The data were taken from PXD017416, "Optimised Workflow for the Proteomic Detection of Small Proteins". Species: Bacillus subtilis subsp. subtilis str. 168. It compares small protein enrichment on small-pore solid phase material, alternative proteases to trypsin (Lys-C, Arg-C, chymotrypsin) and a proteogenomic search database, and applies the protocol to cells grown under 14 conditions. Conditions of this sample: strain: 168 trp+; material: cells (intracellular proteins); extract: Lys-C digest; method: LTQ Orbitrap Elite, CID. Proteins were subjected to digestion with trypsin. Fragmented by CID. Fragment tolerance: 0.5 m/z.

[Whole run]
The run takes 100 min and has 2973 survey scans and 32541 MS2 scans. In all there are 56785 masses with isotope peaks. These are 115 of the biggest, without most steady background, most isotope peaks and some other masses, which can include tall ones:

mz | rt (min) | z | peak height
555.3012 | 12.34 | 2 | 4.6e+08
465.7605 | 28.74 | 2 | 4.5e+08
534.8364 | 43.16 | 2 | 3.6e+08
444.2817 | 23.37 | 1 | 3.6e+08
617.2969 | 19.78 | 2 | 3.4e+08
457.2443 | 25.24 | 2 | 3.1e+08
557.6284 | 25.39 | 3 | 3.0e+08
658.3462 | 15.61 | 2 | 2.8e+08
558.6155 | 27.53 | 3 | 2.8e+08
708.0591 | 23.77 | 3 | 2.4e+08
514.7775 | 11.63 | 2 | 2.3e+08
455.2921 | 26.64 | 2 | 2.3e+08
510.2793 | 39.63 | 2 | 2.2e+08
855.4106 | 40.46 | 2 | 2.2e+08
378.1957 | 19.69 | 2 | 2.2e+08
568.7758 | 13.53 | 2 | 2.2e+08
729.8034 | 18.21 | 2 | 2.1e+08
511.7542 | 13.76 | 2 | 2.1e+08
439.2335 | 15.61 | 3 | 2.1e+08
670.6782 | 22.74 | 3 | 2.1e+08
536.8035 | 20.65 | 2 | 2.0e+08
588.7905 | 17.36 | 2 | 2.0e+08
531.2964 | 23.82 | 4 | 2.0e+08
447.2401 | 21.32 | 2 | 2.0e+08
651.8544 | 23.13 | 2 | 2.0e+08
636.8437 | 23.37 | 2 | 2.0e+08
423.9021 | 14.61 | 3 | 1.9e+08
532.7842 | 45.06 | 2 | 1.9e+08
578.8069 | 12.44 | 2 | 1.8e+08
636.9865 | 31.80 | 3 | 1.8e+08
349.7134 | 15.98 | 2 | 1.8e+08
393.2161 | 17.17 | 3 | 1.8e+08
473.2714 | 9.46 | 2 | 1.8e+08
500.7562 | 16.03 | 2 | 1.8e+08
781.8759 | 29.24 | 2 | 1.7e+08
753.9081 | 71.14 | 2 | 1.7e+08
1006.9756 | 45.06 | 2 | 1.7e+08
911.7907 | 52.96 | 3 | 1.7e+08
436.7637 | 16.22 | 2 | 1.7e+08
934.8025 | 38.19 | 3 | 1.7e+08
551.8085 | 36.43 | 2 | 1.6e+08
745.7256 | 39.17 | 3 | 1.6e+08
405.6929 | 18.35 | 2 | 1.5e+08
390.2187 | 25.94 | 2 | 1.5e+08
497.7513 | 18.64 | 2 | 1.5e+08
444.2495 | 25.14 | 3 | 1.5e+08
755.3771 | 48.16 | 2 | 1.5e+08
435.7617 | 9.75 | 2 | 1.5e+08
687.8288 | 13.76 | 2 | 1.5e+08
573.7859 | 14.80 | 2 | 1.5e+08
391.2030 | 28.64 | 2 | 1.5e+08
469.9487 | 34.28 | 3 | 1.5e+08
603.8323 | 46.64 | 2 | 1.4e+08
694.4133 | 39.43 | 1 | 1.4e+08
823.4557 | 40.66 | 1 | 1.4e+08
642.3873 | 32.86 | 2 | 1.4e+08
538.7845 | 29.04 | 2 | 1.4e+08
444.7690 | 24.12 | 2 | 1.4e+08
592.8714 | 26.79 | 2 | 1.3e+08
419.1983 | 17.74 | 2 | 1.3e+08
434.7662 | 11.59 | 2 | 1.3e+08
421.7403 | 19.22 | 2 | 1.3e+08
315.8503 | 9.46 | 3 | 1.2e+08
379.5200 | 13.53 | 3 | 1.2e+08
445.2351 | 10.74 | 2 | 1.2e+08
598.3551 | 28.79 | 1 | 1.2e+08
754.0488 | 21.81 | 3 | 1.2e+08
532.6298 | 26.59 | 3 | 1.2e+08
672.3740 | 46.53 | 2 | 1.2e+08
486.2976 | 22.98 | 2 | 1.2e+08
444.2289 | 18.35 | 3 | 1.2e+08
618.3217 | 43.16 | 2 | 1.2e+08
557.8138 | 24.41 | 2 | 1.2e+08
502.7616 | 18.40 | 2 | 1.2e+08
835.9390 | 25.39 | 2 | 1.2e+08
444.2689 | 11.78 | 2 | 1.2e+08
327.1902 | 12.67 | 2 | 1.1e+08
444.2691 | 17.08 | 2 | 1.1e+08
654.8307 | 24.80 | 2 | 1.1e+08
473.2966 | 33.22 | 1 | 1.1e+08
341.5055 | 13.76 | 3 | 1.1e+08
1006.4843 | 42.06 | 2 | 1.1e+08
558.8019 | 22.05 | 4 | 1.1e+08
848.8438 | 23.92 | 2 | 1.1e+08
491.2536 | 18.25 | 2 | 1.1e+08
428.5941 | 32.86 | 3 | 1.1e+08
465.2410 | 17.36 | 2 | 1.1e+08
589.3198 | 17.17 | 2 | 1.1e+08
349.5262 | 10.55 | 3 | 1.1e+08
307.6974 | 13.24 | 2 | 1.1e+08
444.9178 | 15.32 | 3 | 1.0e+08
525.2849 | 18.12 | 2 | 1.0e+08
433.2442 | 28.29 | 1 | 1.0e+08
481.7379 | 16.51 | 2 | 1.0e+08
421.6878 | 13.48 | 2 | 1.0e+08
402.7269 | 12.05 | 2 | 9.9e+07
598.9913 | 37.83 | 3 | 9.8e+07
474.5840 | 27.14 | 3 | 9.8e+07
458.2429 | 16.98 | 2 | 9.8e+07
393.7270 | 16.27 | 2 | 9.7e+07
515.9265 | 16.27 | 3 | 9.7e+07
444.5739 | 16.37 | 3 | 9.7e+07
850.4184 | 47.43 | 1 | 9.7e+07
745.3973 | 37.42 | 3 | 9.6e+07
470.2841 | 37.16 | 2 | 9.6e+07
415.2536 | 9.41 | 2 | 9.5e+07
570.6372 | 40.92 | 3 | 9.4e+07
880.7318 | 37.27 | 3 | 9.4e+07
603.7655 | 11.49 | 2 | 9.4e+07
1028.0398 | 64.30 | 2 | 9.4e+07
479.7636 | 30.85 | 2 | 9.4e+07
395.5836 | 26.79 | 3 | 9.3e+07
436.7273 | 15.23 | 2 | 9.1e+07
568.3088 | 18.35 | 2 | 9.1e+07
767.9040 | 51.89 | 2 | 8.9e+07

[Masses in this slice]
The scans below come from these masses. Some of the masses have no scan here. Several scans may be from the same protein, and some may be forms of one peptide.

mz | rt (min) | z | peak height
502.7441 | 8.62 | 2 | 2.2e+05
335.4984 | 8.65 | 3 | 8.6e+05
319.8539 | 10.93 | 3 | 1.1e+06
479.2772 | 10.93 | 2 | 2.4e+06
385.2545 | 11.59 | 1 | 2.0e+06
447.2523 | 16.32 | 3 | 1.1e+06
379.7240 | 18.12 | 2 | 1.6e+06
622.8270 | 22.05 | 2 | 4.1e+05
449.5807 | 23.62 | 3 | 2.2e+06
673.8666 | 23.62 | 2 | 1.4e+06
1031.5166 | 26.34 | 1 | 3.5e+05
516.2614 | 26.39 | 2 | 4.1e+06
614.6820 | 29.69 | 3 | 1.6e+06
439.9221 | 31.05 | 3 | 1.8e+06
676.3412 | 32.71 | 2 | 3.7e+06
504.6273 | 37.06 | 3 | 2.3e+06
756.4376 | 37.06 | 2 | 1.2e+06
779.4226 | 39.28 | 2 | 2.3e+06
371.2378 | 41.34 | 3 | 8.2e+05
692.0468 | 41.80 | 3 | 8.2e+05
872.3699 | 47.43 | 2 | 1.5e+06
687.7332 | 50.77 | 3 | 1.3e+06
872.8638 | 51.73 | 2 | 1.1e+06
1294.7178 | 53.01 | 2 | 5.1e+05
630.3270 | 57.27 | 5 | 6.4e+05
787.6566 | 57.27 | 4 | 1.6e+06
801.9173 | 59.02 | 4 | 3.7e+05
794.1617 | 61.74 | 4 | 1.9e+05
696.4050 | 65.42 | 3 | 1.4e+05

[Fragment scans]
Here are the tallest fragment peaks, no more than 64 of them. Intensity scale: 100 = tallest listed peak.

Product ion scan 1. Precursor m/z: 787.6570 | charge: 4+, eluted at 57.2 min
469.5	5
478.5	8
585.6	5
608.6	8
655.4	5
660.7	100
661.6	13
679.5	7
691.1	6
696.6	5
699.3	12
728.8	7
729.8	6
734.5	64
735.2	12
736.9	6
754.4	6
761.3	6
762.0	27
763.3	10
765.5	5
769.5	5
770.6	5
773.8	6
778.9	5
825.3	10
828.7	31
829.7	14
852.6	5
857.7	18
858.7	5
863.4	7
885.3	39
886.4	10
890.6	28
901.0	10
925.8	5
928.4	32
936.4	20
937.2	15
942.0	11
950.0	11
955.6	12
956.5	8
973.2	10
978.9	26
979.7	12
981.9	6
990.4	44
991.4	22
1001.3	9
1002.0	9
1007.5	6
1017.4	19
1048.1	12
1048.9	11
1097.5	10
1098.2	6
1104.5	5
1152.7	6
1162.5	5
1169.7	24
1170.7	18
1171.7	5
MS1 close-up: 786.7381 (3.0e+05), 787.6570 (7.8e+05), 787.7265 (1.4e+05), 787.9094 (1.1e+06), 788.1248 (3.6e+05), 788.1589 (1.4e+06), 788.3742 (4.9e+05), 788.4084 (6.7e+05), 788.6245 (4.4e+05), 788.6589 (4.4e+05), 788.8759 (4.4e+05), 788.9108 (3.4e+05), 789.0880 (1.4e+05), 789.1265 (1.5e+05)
Best candidate: VDSFLNHQIDPLLMQRIGDEFASRFAK
Certainty: 0.99
Interpreted peaks: y6 = 679.5, y8 = 955.6, y13++ = 763.3, y14++ = 828.7, y15++ = 885.3, y16++ = 942.0, y17++ = 990.4, y17+++ = 660.7, b10 = 1169.7, b19++ = 1097.5, b17-H2O++ = 1002.0, y8 isotope = 956.5, b10 isotope = 1170.7

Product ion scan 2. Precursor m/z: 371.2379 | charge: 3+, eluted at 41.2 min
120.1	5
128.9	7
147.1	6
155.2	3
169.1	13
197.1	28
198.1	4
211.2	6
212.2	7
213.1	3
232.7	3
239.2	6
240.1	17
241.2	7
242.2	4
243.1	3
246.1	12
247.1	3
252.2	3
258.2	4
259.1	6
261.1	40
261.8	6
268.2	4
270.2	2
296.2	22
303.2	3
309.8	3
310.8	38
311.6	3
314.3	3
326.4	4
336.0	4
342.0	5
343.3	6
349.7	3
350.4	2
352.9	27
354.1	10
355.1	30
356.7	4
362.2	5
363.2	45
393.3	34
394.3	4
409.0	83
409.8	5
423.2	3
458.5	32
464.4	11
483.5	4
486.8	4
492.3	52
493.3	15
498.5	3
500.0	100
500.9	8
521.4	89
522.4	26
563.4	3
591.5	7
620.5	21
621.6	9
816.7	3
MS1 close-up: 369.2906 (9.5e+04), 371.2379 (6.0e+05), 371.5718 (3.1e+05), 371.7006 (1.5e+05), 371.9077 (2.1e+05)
Best candidate: (+26.02)-LGVPVVFARK
Certainty: 0.90
Interpreted peaks: y1 = 147.1, y2 = 303.2, y4 = 521.4, y4++ = 261.1, y5 = 620.5, y5++ = 310.8, y7 = 816.7, y7++ = 409.0, y8++ = 458.5, y9++ = 486.8, b2 = 197.1, b3 = 296.2, b4 = 393.3, b5 = 492.3, b6 = 591.5, b9++ = 483.5, a2 = 169.1, a3 = 268.2, imm(F) = 120.1, b4 isotope = 394.3, b5 isotope = 493.3, y4 isotope = 522.4, y5 isotope = 621.6

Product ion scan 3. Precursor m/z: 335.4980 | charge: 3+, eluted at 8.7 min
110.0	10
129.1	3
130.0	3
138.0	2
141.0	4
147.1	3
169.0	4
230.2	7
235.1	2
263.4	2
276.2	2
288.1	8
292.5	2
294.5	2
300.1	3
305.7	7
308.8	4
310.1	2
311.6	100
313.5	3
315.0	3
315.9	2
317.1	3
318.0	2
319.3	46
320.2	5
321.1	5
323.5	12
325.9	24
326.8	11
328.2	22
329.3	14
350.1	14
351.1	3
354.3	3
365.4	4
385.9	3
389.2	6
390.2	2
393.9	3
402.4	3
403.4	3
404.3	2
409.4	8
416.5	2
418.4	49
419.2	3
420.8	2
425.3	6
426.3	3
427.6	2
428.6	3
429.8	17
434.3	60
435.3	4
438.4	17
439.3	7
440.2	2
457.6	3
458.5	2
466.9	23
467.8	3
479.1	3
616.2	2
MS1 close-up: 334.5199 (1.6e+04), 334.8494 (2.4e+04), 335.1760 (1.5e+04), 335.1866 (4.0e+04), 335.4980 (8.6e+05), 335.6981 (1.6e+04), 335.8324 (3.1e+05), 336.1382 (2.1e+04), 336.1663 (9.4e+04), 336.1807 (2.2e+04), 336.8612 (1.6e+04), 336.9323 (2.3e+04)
Best candidate: HPDEHLEK
Certainty: 0.99
Interpreted peaks: y1 = 147.1, y2 = 276.2, y3 = 389.2, y5++ = 328.2, y7++ = 434.3, b2 = 235.1, b3 = 350.1, b4 = 479.1, b5 = 616.2, b7++ = 429.8, y5-H2O++ = 319.3, imm(H) = 110.0, b3 isotope = 351.1

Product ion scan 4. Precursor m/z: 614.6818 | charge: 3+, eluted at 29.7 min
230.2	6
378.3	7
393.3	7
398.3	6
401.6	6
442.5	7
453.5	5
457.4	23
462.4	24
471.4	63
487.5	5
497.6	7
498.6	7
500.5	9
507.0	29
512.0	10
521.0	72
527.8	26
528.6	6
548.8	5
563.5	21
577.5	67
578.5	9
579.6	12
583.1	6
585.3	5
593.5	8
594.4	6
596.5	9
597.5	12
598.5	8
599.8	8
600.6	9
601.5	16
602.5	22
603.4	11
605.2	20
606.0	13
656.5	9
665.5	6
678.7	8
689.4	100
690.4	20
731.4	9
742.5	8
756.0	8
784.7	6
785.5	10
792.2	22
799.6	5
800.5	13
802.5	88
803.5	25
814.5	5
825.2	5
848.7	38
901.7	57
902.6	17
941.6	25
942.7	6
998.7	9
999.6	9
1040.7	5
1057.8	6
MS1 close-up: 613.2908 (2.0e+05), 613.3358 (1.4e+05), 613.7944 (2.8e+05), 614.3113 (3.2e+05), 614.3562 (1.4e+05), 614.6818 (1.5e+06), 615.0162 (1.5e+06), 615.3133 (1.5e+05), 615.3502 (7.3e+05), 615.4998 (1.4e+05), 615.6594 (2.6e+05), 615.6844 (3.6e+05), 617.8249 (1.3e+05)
Best candidate: RKIEEEGVVLSDQVLK
Certainty: 0.99
Interpreted peaks: y4 = 487.5, y5 = 602.5, y6 = 689.4, y7 = 802.5, y8 = 901.7, y10 = 1057.8, b3 = 398.3, b5 = 656.5, b6 = 785.5, b6++ = 393.3, b8 = 941.6, b8++ = 471.4, b9 = 1040.7, b9++ = 521.0, b10++ = 577.5, b12++ = 678.7, b13++ = 742.5, b14++ = 792.2, b15++ = 848.7, y8-H2O++ = 442.5, b8-H2O++ = 462.4, b9-H2O++ = 512.0, a7 = 814.5, y5 isotope = 603.4, y6 isotope = 690.4, y7 isotope = 803.5, y8 isotope = 902.6, b8 isotope = 942.7

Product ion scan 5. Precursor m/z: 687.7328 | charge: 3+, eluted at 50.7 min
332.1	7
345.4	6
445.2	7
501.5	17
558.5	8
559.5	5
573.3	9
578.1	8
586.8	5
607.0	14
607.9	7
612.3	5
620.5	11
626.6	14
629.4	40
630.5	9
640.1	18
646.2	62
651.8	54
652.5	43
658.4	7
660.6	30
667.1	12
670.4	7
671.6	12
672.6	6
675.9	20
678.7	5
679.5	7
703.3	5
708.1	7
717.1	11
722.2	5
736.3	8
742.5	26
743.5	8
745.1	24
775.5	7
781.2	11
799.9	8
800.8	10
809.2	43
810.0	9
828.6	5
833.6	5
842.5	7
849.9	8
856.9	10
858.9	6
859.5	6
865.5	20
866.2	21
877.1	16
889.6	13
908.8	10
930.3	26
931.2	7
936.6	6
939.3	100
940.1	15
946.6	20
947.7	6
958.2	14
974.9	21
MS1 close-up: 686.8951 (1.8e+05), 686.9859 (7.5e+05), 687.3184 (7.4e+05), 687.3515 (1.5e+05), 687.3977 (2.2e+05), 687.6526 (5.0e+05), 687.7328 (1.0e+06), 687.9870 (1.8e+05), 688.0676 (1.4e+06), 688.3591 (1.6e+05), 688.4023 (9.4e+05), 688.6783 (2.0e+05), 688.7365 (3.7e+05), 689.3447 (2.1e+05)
Best candidate: IAFLQLRDGTGFIQGVVVK
Certainty: 0.99
Interpreted peaks: y3 = 345.4, y5 = 501.5, y6 = 629.4, y7 = 742.5, y8 = 889.6, y9 = 946.6, y14++ = 745.1, y15++ = 809.2, y16++ = 865.5, y17++ = 939.3, y17+++ = 626.6, b3 = 332.1, b7 = 842.5, b10++ = 558.5, b11++ = 586.8, b12++ = 660.6, b13++ = 717.1, b14++ = 781.2, b17++ = 908.8, b18++ = 958.2, b12-H2O++ or b12-NH3++ = 651.8, y6 isotope = 630.5, y7 isotope = 743.5, y9 isotope = 947.7

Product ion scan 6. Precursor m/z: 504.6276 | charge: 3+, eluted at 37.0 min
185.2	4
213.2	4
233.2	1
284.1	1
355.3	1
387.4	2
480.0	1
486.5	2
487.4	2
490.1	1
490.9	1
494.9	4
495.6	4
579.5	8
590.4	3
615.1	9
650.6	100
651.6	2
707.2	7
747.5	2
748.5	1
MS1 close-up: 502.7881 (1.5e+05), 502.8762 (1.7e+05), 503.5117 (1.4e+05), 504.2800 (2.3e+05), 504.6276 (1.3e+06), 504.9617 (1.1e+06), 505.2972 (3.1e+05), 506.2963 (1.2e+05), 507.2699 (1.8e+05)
Best candidate: VLAAGVIDGRNIWK
Certainty: 0.90
Interpreted peaks: y10++ = 579.5, y11++ = 615.1, y12++ = 650.6, y13++ = 707.2, b2 = 213.2, b12++ = 590.4, a2 = 185.2

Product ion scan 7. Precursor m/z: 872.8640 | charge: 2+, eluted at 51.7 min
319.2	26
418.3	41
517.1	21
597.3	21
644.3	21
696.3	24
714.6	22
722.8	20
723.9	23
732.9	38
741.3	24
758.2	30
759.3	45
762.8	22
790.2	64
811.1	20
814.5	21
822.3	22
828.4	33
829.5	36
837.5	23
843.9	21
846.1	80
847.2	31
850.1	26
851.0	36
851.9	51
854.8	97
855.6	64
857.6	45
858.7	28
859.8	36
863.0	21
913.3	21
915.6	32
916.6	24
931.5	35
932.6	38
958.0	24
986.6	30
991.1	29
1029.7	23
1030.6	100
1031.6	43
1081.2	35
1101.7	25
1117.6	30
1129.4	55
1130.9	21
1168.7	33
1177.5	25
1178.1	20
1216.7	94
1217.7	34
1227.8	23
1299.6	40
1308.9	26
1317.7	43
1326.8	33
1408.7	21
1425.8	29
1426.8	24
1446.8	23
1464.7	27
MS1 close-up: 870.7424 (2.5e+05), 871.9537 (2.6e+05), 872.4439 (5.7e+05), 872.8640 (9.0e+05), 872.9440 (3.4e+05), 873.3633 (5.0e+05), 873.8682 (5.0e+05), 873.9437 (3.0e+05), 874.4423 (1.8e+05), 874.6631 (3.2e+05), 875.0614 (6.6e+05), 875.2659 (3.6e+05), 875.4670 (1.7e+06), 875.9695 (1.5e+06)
Best candidate: EKQEEDGN(+0.98)GESLFDF
Certainty: 0.95
Interpreted peaks: y7 = 814.5, y9 = 986.6, y10 = 1101.7, b5 = 644.3, b6 = 759.3, b8 = 931.5, b10 = 1117.6, b12 = 1317.7, b13 = 1464.7, b6-H2O = 741.3, b12-H2O = 1299.6, b13-H2O = 1446.8

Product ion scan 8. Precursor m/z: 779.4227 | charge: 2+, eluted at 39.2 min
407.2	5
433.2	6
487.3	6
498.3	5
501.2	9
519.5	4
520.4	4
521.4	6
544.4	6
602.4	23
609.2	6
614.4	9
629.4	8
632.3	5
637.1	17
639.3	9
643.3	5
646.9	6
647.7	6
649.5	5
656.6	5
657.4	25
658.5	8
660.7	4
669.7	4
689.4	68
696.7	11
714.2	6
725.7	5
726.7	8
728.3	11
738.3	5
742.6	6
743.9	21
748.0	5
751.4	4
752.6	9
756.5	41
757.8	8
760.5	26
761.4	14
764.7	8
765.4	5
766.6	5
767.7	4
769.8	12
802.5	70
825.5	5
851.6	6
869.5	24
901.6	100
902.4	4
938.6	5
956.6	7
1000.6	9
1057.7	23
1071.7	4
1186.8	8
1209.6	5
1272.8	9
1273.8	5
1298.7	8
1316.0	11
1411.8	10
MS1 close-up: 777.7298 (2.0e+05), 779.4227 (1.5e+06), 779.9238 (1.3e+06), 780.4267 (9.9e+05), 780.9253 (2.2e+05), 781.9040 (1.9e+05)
Compared with scan 4, the neutral mass is about 284.19 Da lighter. Recurring here: that scan's y4, y5, y6, y7, y8 and y10. Moved by the same mass: that scan's b6 to 501.2 (b4 here), b8 to 657.4 (b6 here), b9 to 756.5 (b7 here).
Best candidate: IEEEGVVLSDQVLK
Certainty: 0.99
Interpreted peaks: y4 = 487.3, y5 = 602.4, y6 = 689.4, y7 = 802.5, y8 = 901.6, y9 = 1000.6, y10 = 1057.7, y11 = 1186.8, b4 = 501.2, b6 = 657.4, b7 = 756.5, b8 = 869.5, b9 = 956.6, b10 = 1071.7, b13 = 1411.8, b6-H2O = 639.3, b7-H2O = 738.3, b8-H2O = 851.6, b9-H2O = 938.6, a6 = 629.4, y8 isotope = 902.4

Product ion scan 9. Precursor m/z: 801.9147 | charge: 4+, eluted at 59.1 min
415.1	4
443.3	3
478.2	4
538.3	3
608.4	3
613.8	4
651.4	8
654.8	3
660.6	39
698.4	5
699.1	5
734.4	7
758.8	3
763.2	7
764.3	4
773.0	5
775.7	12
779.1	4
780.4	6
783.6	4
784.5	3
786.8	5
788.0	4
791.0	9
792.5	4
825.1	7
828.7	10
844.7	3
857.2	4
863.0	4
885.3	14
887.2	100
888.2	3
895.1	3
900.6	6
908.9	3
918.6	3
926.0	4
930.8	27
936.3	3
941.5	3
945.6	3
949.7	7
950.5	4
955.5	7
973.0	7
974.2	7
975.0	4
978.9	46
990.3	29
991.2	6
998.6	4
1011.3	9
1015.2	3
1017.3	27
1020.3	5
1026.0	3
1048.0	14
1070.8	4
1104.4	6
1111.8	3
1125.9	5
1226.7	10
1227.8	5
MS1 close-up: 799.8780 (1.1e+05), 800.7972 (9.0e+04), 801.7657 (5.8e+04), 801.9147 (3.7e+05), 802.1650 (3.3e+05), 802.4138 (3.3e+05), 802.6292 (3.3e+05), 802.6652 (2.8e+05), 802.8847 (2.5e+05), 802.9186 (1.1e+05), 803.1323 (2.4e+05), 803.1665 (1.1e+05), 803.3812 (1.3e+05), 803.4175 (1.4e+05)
Best candidate: VDSFLNH(+57.02)QIDPLLMQRIGDEFASRFAK
Certainty: 0.35
Not ruled out: (+57.02)-VDSFLNHQIDPLLMQRIGDEFASRFAK (0.25); VD(+57.02)SFLNHQIDPLLMQRIGDEFASRFAK (0.15)
Too few site-determining ions to place the modification firmly.
Interpreted peaks (first sequence): y5 = 608.4, y8 = 955.5, y14++ = 828.7, y15++ = 885.3, y17++ = 990.3, y17+++ = 660.6, b10 = 1226.7, b13++ = 775.7, b10 isotope = 1227.8

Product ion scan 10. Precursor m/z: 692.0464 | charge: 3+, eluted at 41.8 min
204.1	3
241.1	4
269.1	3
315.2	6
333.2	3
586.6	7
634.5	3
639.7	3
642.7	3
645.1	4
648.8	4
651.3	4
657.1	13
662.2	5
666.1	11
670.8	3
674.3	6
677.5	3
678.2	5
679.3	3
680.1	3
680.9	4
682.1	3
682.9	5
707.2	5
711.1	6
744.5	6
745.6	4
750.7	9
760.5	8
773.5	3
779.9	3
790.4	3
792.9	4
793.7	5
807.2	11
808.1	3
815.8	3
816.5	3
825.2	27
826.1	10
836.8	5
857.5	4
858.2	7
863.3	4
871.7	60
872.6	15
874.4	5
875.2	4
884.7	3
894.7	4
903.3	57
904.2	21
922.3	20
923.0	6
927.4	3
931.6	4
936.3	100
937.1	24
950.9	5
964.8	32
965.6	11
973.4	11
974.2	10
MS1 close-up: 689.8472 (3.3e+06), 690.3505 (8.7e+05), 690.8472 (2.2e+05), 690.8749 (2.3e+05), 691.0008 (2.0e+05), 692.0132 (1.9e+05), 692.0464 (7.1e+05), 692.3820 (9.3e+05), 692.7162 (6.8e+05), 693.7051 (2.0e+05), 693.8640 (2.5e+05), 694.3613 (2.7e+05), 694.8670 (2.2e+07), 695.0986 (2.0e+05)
Best candidate: (+26.02)-LGYRVESLARIQSLEEGK
Certainty: 0.80
Interpreted peaks: y2 = 204.1, y3 = 333.2, y6 = 662.2, y7 = 790.4, y8 = 903.3, y12++ = 666.1, y15++ = 858.2, b6 = 744.5, b13++ = 750.7, b14++ = 807.2, b15++ = 871.7, b16++ = 936.3, b17++ = 964.8, y3-H2O = 315.2, y12-H2O++ = 657.1, b6 isotope = 745.6, y8 isotope = 904.2

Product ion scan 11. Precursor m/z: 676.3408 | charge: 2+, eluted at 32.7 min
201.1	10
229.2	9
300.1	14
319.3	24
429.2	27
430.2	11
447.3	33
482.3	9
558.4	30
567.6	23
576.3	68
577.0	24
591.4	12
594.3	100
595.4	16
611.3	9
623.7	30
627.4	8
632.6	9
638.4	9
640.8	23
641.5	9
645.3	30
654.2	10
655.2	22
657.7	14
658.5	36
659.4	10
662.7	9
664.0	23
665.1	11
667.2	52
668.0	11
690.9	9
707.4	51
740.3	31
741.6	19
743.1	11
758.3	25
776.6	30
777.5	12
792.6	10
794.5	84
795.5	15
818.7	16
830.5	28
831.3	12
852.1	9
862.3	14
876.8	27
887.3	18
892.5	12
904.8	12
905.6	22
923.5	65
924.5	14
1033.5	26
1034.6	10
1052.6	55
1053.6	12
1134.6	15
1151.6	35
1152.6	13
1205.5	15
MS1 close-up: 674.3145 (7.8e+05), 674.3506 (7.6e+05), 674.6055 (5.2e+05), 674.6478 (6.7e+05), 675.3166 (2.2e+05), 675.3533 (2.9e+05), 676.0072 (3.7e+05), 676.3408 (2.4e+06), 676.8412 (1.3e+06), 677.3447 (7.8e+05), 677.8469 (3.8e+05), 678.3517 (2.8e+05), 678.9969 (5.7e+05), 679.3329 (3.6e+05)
Best candidate: AEVEESIFQTAK
Certainty: 0.99
Interpreted peaks: y3 = 319.3, y4 = 447.3, y5 = 594.3, y6 = 707.4, y7 = 794.5, y8 = 923.5, y9 = 1052.6, y10 = 1151.6, y10++ = 576.3, b2 = 201.1, b3 = 300.1, b4 = 429.2, b5 = 558.4, b6 = 645.3, b7 = 758.3, b9 = 1033.5, b10 = 1134.6, b11 = 1205.5, b7-H2O = 740.3, b8 or y8-H2O = 905.6, precursor-H2O++ = 667.2, b4 isotope = 430.2, y5 isotope = 595.4, y7 isotope = 795.5, y8 isotope = 924.5, y9 isotope = 1053.6, y10 isotope = 1152.6

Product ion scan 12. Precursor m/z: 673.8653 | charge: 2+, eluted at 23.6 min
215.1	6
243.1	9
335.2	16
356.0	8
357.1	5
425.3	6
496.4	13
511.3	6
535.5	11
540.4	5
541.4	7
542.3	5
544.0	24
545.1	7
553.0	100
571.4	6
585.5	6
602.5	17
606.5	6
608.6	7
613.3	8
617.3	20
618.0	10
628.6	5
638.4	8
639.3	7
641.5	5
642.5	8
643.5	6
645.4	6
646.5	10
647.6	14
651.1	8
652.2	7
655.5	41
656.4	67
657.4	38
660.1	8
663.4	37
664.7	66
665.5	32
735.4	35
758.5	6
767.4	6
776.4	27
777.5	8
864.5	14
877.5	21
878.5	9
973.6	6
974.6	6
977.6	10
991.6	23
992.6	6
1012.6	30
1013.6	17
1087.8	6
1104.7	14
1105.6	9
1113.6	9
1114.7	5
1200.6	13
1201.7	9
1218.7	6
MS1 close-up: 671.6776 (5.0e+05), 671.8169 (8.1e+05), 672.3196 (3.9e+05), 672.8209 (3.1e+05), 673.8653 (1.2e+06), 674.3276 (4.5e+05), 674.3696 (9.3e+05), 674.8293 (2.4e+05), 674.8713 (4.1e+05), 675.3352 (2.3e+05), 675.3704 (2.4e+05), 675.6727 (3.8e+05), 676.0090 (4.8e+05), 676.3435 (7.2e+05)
Best candidate: IELNTLGRDTSK
Certainty: 0.99
Interpreted peaks: y3 = 335.2, y5 = 606.5, y6 = 663.4, y7 = 776.4, y8 = 877.5, y9 = 991.6, y9++ = 496.4, y10 = 1104.7, y10++ = 553.0, y11++ = 617.3, b2 = 243.1, b5 = 571.4, b9 = 1012.6, b10 = 1113.6, b11 = 1200.6, y6-H2O = 645.4, y7-H2O = 758.5, y9-H2O = 973.6, y9-NH3 = 974.6, y10-H2O++ = 544.0, a2 = 215.1, precursor-H2O++ = 664.7, y7 isotope = 777.5, y8 isotope = 878.5, y9 isotope = 992.6, b9 isotope = 1013.6, y10 isotope = 1105.6, b10 isotope = 1114.7, b11 isotope = 1201.7

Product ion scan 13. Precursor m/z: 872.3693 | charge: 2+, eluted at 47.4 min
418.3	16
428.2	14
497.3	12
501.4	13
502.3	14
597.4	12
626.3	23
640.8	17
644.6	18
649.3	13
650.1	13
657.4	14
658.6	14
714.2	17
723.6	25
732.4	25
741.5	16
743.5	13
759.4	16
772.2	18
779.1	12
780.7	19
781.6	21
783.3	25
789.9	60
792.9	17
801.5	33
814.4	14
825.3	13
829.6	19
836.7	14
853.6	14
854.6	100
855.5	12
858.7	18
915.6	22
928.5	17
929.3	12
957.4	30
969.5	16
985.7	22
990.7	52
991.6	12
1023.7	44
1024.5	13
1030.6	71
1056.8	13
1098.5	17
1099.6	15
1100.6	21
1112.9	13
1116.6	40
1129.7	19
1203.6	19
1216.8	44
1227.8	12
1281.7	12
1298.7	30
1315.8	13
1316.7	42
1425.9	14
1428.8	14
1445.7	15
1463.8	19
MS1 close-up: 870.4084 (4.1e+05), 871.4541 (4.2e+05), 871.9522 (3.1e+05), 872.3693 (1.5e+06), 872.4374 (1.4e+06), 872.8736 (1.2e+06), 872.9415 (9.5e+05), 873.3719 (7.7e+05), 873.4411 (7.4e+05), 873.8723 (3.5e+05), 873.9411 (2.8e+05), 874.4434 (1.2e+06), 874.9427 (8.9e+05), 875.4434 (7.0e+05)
Relative to scan 7, this peptide measures about 0.99 Da lighter. The peaks in common include that scan's b5, b6 and y7.
Best candidate: EKQEEDGNGESLFDF
Certainty: 0.99
Interpreted peaks: y3 = 428.2, y7 = 814.4, y8 = 928.5, y9 = 985.7, y10 = 1100.6, b5 = 644.6, b6 = 759.4, b10 = 1116.6, b11 = 1203.6, b12 = 1316.7, b13 = 1463.8, b14++ = 789.9, b4-H2O = 497.3, b5-H2O = 626.3, b6-H2O = 741.5, b9-H2O = 969.5, b12-H2O = 1298.7, b13-H2O = 1445.7

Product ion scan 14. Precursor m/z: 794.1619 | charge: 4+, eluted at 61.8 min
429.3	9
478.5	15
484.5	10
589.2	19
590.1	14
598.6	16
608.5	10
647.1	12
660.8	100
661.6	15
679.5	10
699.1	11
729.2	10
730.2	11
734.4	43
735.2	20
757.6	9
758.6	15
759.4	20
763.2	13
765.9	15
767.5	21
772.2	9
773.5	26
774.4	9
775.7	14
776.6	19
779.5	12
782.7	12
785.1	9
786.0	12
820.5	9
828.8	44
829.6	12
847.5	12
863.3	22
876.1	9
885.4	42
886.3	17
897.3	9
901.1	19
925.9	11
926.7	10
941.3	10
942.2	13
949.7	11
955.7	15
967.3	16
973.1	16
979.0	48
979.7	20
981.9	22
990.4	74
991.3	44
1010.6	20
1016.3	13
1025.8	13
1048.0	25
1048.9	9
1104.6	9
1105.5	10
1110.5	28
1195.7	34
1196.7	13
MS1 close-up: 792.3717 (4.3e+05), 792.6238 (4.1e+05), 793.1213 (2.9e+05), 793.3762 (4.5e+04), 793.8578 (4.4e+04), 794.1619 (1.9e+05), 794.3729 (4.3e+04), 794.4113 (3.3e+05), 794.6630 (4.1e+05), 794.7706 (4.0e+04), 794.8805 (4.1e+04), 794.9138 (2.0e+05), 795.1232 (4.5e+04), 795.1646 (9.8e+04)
Against scan 1, this peptide measures about 26.02 Da heavier. The peaks in common include scan 1's y6, y8, y13++, y14++, y17++ and y17+++. Shifted by that mass: scan 1's b10 to 1195.7.
Best candidate: (+26.02)-VDSFLNHQIDPLLMQRIGDEFASRFAK
Certainty: 0.65
Interpreted peaks: y5 = 608.5, y6 = 679.5, y8 = 955.7, y13++ = 763.2, y14++ = 828.8, y17++ = 990.4, y17+++ = 660.8, y25+++ = 979.0, b10 = 1195.7, b11++ = 647.1, y15++ or b23+++ = 885.4, b8 or b16++ = 967.3, y10-NH3 or b19++ = 1110.5, b10 isotope = 1196.7

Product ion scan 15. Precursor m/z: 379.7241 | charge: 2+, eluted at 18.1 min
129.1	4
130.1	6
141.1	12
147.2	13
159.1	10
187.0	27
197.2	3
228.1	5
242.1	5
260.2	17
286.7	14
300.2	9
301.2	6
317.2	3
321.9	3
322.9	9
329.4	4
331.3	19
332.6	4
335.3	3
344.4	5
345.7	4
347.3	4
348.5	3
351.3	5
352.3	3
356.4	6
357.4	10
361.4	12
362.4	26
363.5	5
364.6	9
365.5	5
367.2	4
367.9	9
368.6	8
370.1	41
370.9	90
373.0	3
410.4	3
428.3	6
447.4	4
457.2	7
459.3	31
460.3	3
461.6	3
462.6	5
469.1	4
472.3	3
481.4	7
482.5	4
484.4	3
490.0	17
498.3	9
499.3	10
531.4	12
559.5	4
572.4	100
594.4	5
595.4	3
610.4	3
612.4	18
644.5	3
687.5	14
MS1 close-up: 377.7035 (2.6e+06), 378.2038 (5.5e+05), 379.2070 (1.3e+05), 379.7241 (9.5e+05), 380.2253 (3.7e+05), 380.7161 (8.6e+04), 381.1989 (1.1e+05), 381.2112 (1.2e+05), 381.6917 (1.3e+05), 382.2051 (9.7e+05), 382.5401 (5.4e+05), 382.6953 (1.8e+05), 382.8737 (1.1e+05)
Best candidate: ADIQALK
Certainty: 0.98
Interpreted peaks: y1 = 147.2, y2 = 260.2, y3 = 331.3, y4 = 459.3, y5 = 572.4, y5++ = 286.7, y6 = 687.5, b2 = 187.0, b3 = 300.2, b4 = 428.3, b5 = 499.3, b6 = 612.4, y1-NH3 = 130.1, b5-H2O = 481.4, b6-H2O = 594.4, a2 = 159.1, precursor-H2O++ = 370.9, y4 isotope = 460.3

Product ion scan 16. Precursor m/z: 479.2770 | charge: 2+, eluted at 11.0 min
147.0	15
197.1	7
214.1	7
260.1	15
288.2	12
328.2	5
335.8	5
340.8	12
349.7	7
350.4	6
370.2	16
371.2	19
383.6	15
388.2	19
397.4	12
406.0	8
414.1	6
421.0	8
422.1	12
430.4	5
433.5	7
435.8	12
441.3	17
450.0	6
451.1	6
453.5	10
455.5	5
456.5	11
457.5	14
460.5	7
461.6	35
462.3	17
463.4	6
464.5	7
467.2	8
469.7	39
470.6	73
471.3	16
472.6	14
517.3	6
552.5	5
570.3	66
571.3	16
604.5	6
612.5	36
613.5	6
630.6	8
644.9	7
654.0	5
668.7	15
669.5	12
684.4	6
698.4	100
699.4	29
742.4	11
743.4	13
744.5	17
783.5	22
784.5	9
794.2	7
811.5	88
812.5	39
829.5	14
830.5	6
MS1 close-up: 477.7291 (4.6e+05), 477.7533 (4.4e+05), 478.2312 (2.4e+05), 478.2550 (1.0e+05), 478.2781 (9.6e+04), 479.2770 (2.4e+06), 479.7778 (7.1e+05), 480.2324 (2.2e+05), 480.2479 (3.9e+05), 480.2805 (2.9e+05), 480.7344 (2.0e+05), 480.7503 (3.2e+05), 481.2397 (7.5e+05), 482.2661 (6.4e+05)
Best candidate: GRNLEQLK
Certainty: 0.99
Interpreted peaks: y1 = 147.0, y2 = 260.1, y3 = 388.2, y4 = 517.3, y5 = 630.6, y6 = 744.5, b2 = 214.1, b3 = 328.2, b4 = 441.3, b5 = 570.3, b6 = 698.4, b7 = 811.5, y3-H2O = 370.2, y3-NH3 = 371.2, b2-NH3 = 197.1, a7 = 783.5, precursor-H2O++ = 470.6, b5 isotope = 571.3, b6 isotope = 699.4, b7 isotope = 812.5

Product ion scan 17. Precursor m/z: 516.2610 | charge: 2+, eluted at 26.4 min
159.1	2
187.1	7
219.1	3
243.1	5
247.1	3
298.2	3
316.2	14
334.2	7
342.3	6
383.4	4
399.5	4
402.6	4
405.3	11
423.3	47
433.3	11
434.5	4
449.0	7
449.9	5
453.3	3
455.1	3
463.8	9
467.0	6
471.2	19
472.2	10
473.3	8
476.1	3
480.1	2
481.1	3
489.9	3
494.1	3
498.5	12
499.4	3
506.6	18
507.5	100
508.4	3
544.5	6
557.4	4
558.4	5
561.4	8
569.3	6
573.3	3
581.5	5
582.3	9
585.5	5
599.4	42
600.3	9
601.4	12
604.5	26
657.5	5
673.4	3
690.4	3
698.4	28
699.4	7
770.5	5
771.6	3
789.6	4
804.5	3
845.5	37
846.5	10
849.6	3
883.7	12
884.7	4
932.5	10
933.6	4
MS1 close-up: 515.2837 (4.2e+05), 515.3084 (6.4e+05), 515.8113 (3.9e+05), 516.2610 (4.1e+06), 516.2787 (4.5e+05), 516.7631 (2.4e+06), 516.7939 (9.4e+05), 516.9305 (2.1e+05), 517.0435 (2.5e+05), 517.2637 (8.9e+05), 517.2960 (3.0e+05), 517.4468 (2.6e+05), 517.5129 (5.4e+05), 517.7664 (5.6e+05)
Best candidate: VSFVQEVHS
Certainty: 0.99
Interpreted peaks: y2 = 243.1, y3 = 342.3, y4 = 471.2, y5 = 599.4, y6 = 698.4, y7 = 845.5, y7++ = 423.3, y8 = 932.5, b2 = 187.1, b3 = 334.2, b4 = 433.3, b5 = 561.4, b6 = 690.4, b7 = 789.6, b8++ = 463.8, y4-H2O = 453.3, y5-NH3 = 582.3, b3-H2O = 316.2, b6-NH3 = 673.4, a2 = 159.1, a4 = 405.3, precursor-H2O++ = 507.5, b4 isotope = 434.5, y5 isotope = 600.3, y6 isotope = 699.4, y7 isotope = 846.5, y8 isotope = 933.6

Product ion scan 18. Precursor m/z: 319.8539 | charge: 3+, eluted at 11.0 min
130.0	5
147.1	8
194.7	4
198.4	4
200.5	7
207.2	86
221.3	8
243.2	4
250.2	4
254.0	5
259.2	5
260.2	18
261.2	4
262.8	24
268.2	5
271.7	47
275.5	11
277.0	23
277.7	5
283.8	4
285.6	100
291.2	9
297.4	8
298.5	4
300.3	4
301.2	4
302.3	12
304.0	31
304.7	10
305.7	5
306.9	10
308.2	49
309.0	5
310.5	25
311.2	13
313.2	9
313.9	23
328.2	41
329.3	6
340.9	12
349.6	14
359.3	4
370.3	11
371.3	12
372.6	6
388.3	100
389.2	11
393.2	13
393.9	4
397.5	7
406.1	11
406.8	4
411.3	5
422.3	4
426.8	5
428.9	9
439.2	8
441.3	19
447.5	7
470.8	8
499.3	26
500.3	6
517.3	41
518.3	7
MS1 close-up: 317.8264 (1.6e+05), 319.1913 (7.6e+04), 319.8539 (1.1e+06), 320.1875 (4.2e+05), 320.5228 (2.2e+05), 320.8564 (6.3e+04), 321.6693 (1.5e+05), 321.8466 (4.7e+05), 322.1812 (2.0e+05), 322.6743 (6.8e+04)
The same neutral mass as scan 16, at another charge and at about the same time. Shared peaks include that scan's b3, b4, y1, y2, y3 and y4.
Best candidate: GRNLEQLK
Certainty: 0.99
Interpreted peaks: y1 = 147.1, y2 = 260.2, y3 = 388.3, y4 = 517.3, y4++ = 259.2, b3 = 328.2, b4 = 441.3, b4++ = 221.3, b5++ = 285.6, b6++ = 349.6, y3-H2O = 370.3, y3-NH3 = 371.3, b3-NH3 = 311.2, b6-H2O++ = 340.9, precursor-H2O+++ = 313.9, y3 isotope = 389.2, y4 isotope = 518.3

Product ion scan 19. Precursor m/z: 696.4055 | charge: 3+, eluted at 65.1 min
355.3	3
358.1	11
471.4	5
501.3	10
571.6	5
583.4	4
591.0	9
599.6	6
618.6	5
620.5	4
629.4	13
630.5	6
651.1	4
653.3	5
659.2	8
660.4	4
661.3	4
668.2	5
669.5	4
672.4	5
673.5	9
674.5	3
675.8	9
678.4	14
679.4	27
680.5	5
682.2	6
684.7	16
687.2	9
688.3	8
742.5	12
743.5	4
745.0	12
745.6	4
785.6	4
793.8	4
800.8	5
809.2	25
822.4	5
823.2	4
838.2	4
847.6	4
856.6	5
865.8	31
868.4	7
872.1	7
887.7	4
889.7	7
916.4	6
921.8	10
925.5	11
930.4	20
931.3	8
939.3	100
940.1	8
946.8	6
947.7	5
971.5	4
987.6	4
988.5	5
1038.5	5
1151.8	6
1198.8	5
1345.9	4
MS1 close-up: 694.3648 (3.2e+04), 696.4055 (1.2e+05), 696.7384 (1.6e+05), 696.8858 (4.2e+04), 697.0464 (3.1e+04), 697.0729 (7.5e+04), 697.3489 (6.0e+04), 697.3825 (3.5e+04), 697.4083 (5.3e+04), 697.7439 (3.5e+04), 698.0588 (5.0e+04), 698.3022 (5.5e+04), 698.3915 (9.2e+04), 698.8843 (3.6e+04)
Compared with scan 5, this peptide measures about 26.02 Da heavier. Shared peaks include scan 5's y5, y6, y7, y14++, y15++, y16++ and y17++. Moved by the same mass, divided by the ion's charge: that scan's b3 to 358.1, b7 to 868.4, b12++ to 673.5, b17++ to 921.8.
Best candidate: (+26.02)-IAFLQLRDGTGFIQGVVVK
Certainty: 0.80
Interpreted peaks: y5 = 501.3, y6 = 629.4, y7 = 742.5, y14++ = 745.0, y15++ = 809.2, y16++ = 865.8, y17++ = 939.3, b3 = 358.1, b4 = 471.4, b7 = 868.4, b12++ = 673.5, b15++ = 822.4, b16++ = 872.1, b17++ = 921.8, y13-H2O++ = 679.4, b11-H2O++ = 591.0, y17-H2O++ or y17-NH3++ = 930.4, y6 isotope = 630.5, y7 isotope = 743.5

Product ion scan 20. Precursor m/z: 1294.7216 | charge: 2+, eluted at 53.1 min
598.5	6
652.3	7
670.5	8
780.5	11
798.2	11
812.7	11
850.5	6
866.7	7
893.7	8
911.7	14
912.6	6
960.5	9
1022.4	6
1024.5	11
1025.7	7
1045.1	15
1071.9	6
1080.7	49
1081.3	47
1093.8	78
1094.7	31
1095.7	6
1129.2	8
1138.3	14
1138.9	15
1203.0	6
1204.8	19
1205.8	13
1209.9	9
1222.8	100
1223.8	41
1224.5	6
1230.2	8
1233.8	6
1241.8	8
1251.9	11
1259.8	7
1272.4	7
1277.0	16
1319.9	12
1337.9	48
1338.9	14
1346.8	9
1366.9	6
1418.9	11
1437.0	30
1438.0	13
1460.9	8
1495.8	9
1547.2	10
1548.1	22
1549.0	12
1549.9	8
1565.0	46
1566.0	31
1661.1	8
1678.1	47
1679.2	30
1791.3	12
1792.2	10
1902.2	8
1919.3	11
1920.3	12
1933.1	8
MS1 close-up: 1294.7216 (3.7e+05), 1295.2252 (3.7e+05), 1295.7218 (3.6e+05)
Best candidate: ALEDAGIQIIQVDEPALREGLPLK
Certainty: 0.99
Interpreted peaks: y7 = 812.7, y10 = 1093.8, y11 = 1222.8, y12 = 1337.9, y13 = 1437.0, y14 = 1565.0, y15 = 1678.1, y16 = 1791.3, y17 = 1919.3, y17++ = 960.5, y19++ = 1045.1, y20++ = 1080.7, y21++ = 1138.3, y22++ = 1203.0, b7 = 670.5, b8 = 798.2, b9 = 911.7, b10 = 1024.5, b12 = 1251.9, b13 = 1366.9, b14 = 1495.8, b18 = 1933.1, y11-H2O = 1204.8, y12-H2O = 1319.9, y13-H2O = 1418.9, y14-NH3 = 1548.1, y15-NH3 = 1661.1, y17-NH3 = 1902.2, y20-H2O++ = 1071.9, b7-H2O = 652.3, b8-H2O = 780.5, b9-H2O = 893.7, b12-H2O = 1233.8, b9 isotope = 912.6, b10 isotope = 1025.7, y10 isotope = 1094.7, y11 isotope = 1223.8, y12 isotope = 1338.9, y13 isotope = 1438.0, y14-NH3 isotope = 1549.0, y14 isotope = 1566.0, y15 isotope = 1679.2, y16 isotope = 1792.2, y17 isotope = 1920.3

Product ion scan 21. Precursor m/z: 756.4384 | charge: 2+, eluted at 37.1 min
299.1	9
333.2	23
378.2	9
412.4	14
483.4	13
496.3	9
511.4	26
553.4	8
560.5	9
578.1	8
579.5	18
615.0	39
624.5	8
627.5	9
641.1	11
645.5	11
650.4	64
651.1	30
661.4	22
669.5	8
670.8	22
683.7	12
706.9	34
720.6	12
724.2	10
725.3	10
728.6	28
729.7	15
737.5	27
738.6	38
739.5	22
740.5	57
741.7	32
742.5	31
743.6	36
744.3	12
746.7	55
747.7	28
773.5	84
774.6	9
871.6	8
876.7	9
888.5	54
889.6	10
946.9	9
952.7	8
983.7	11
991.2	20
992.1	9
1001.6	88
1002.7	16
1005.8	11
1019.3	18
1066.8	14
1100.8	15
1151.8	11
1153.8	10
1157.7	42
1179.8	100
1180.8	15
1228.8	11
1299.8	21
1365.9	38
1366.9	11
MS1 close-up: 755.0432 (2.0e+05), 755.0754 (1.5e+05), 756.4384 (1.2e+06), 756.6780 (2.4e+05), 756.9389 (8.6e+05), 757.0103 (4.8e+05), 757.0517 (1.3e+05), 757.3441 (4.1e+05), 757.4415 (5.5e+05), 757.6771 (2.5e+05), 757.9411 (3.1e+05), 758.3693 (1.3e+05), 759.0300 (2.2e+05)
Same neutral mass as scan 6, at another charge and at about the same time. Recurring here: that scan's y10++, y11++, y12++ and y13++.
Best candidate: VLAAGVIDGRNIWK
Certainty: 0.99
Interpreted peaks: y2 = 333.2, y4 = 560.5, y6 = 773.5, y7 = 888.5, y8 = 1001.6, y9 = 1100.8, y10 = 1157.7, y10++ = 579.5, y11 = 1228.8, y11++ = 615.0, y12 = 1299.8, y12++ = 650.4, y13++ = 706.9, b5 = 412.4, b6 = 511.4, b7 = 624.5, b10 = 952.7, b11 = 1066.8, b12 = 1179.8, b13 = 1365.9, y7-NH3 = 871.6, a6 = 483.4, a12 = 1151.8, y6 isotope = 774.6, y7 isotope = 889.6, y8 isotope = 1002.7, b12 isotope = 1180.8, b13 isotope = 1366.9

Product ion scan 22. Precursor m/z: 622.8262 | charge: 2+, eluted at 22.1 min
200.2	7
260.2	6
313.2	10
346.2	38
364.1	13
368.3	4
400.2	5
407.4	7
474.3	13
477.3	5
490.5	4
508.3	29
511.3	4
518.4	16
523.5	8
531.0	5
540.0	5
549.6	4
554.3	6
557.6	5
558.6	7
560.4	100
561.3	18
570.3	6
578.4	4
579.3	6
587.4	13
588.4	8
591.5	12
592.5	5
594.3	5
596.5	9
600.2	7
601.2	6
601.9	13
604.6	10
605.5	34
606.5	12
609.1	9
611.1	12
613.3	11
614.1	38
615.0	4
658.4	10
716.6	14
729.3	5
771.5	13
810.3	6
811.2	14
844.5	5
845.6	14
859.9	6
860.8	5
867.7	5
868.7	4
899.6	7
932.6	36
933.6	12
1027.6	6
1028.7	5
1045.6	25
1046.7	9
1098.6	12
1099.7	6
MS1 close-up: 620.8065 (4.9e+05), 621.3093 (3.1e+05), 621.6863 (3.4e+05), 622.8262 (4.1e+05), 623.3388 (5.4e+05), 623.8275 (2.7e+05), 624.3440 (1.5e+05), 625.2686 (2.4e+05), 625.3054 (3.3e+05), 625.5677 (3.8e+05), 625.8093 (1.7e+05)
Best candidate: (+57.02)-AAISEEIQQAK
Certainty: 0.85
Interpreted peaks: y3 = 346.2, y4 = 474.3, y5 = 587.4, y6 = 716.6, y7 = 845.6, y8 = 932.6, y9 = 1045.6, y9++ = 523.5, b2 = 200.2, b3 = 313.2, b4 = 400.2, b6 = 658.4, b7 = 771.5, b8 = 899.6, b10 = 1098.6, y5-NH3 = 570.3, b5-H2O = 511.3, precursor-H2O++ = 614.1, y8 isotope = 933.6, y9 isotope = 1046.7

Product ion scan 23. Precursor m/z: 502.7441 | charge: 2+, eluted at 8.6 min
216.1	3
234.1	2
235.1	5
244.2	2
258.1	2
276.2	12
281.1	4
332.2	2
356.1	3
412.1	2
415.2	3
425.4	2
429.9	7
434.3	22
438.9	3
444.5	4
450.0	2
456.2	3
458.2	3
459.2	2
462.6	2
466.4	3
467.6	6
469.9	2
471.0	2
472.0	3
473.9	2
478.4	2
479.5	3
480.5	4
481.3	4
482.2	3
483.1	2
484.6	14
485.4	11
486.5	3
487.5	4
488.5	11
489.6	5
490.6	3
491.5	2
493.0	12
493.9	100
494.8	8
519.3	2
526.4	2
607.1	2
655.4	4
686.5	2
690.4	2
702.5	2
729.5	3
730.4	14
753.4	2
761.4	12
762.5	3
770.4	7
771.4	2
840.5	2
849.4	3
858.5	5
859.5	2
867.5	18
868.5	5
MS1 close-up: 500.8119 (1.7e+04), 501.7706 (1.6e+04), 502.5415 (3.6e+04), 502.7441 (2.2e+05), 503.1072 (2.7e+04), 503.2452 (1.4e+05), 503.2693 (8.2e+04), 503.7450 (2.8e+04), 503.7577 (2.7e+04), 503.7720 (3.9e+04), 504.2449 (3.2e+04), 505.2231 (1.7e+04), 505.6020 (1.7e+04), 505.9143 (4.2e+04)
The same neutral mass as scan 3, in a different charge state and at about the same time. The peaks in common include scan 3's b2, y2 and y7++.
Best candidate: HPDEHLEK
Certainty: 0.99
Interpreted peaks: y2 = 276.2, y4 = 526.4, y5 = 655.4, y6 = 770.4, y7 = 867.5, y7++ = 434.3, b2 = 235.1, b6 = 729.5, b7 = 858.5, y2-H2O = 258.1, y6-NH3 = 753.4, b3-H2O = 332.2, precursor-H2O++ = 493.9, y6 isotope = 771.4, b7 isotope = 859.5, y7 isotope = 868.5

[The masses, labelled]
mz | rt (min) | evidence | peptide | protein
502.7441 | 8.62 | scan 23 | HPDEHLEK | metE
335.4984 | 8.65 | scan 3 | HPDEHLEK | metE
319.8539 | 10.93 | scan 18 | GRNLEQLK | metE
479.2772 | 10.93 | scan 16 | GRNLEQLK | metE
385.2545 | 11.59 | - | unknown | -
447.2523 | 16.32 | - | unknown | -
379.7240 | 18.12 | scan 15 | ADIQALK | metE
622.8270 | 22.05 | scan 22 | (+57.02)-AAISEEIQQAK | metE
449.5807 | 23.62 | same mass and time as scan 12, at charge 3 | IELNTLGRDTSK | asnS
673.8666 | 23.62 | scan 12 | IELNTLGRDTSK | asnS
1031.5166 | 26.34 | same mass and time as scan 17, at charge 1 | VSFVQEVHS | xpt
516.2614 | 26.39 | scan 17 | VSFVQEVHS | xpt
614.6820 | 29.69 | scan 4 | RKIEEEGVVLSDQVLK | xpt
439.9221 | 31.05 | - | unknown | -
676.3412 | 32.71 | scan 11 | AEVEESIFQTAK | asnS
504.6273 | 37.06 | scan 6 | VLAAGVIDGRNIWK | metE
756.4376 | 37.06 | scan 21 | VLAAGVIDGRNIWK | metE
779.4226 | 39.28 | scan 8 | IEEEGVVLSDQVLK | xpt
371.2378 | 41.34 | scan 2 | (+26.02)-LGVPVVFARK | xpt
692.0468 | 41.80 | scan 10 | (+26.02)-LGYRVESLARIQSLEEGK (uncertain) | xpt, if the peptide is right
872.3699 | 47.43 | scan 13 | EKQEEDGNGESLFDF | ywdI
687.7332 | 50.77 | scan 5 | IAFLQLRDGTGFIQGVVVK | asnS
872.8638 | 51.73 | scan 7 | EKQEEDGN(+0.98)GESLFDF | ywdI
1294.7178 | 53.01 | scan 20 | ALEDAGIQIIQVDEPALREGLPLK | metE
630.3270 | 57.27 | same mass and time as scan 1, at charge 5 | VDSFLNHQIDPLLMQRIGDEFASRFAK | xpt
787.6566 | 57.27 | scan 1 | VDSFLNHQIDPLLMQRIGDEFASRFAK | xpt
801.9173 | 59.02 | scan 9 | VDSFLNH(+57.02)QIDPLLMQRIGDEFASRFAK (only a guess) | xpt, if the peptide is right
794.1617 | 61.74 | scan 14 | (+26.02)-VDSFLNHQIDPLLMQRIGDEFASRFAK (uncertain) | xpt, if the peptide is right
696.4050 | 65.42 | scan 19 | (+26.02)-IAFLQLRDGTGFIQGVVVK (uncertain) | asnS, if the peptide is right

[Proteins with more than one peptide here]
- Scans 1, 2, 4, 8 and 17: 5 peptides of Xanthine phosphoribosyltransferase (xpt, P42085). These scans cover residues 6-48, 72-81 and 186-194 of its 194 residues. Scans 9, 10 and 14 may belong here too.
- Scans 3, 6, 15, 16, 18, 20, 21, 22 and 23: 6 peptides of 5-methyltetrahydropteroyltriglutamate--homocysteine methyltransferase (metE, P80877). These scans cover residues 267-274, 283-296, 334-341, 369-386 and 591-614 of its 762 residues.
- Scans 5, 11 and 12: 3 peptides of Asparagine--tRNA ligase (asnS, P39772). These scans cover residues 31-61 and 255-266 of its 430 residues. Scan 19 may belong here too.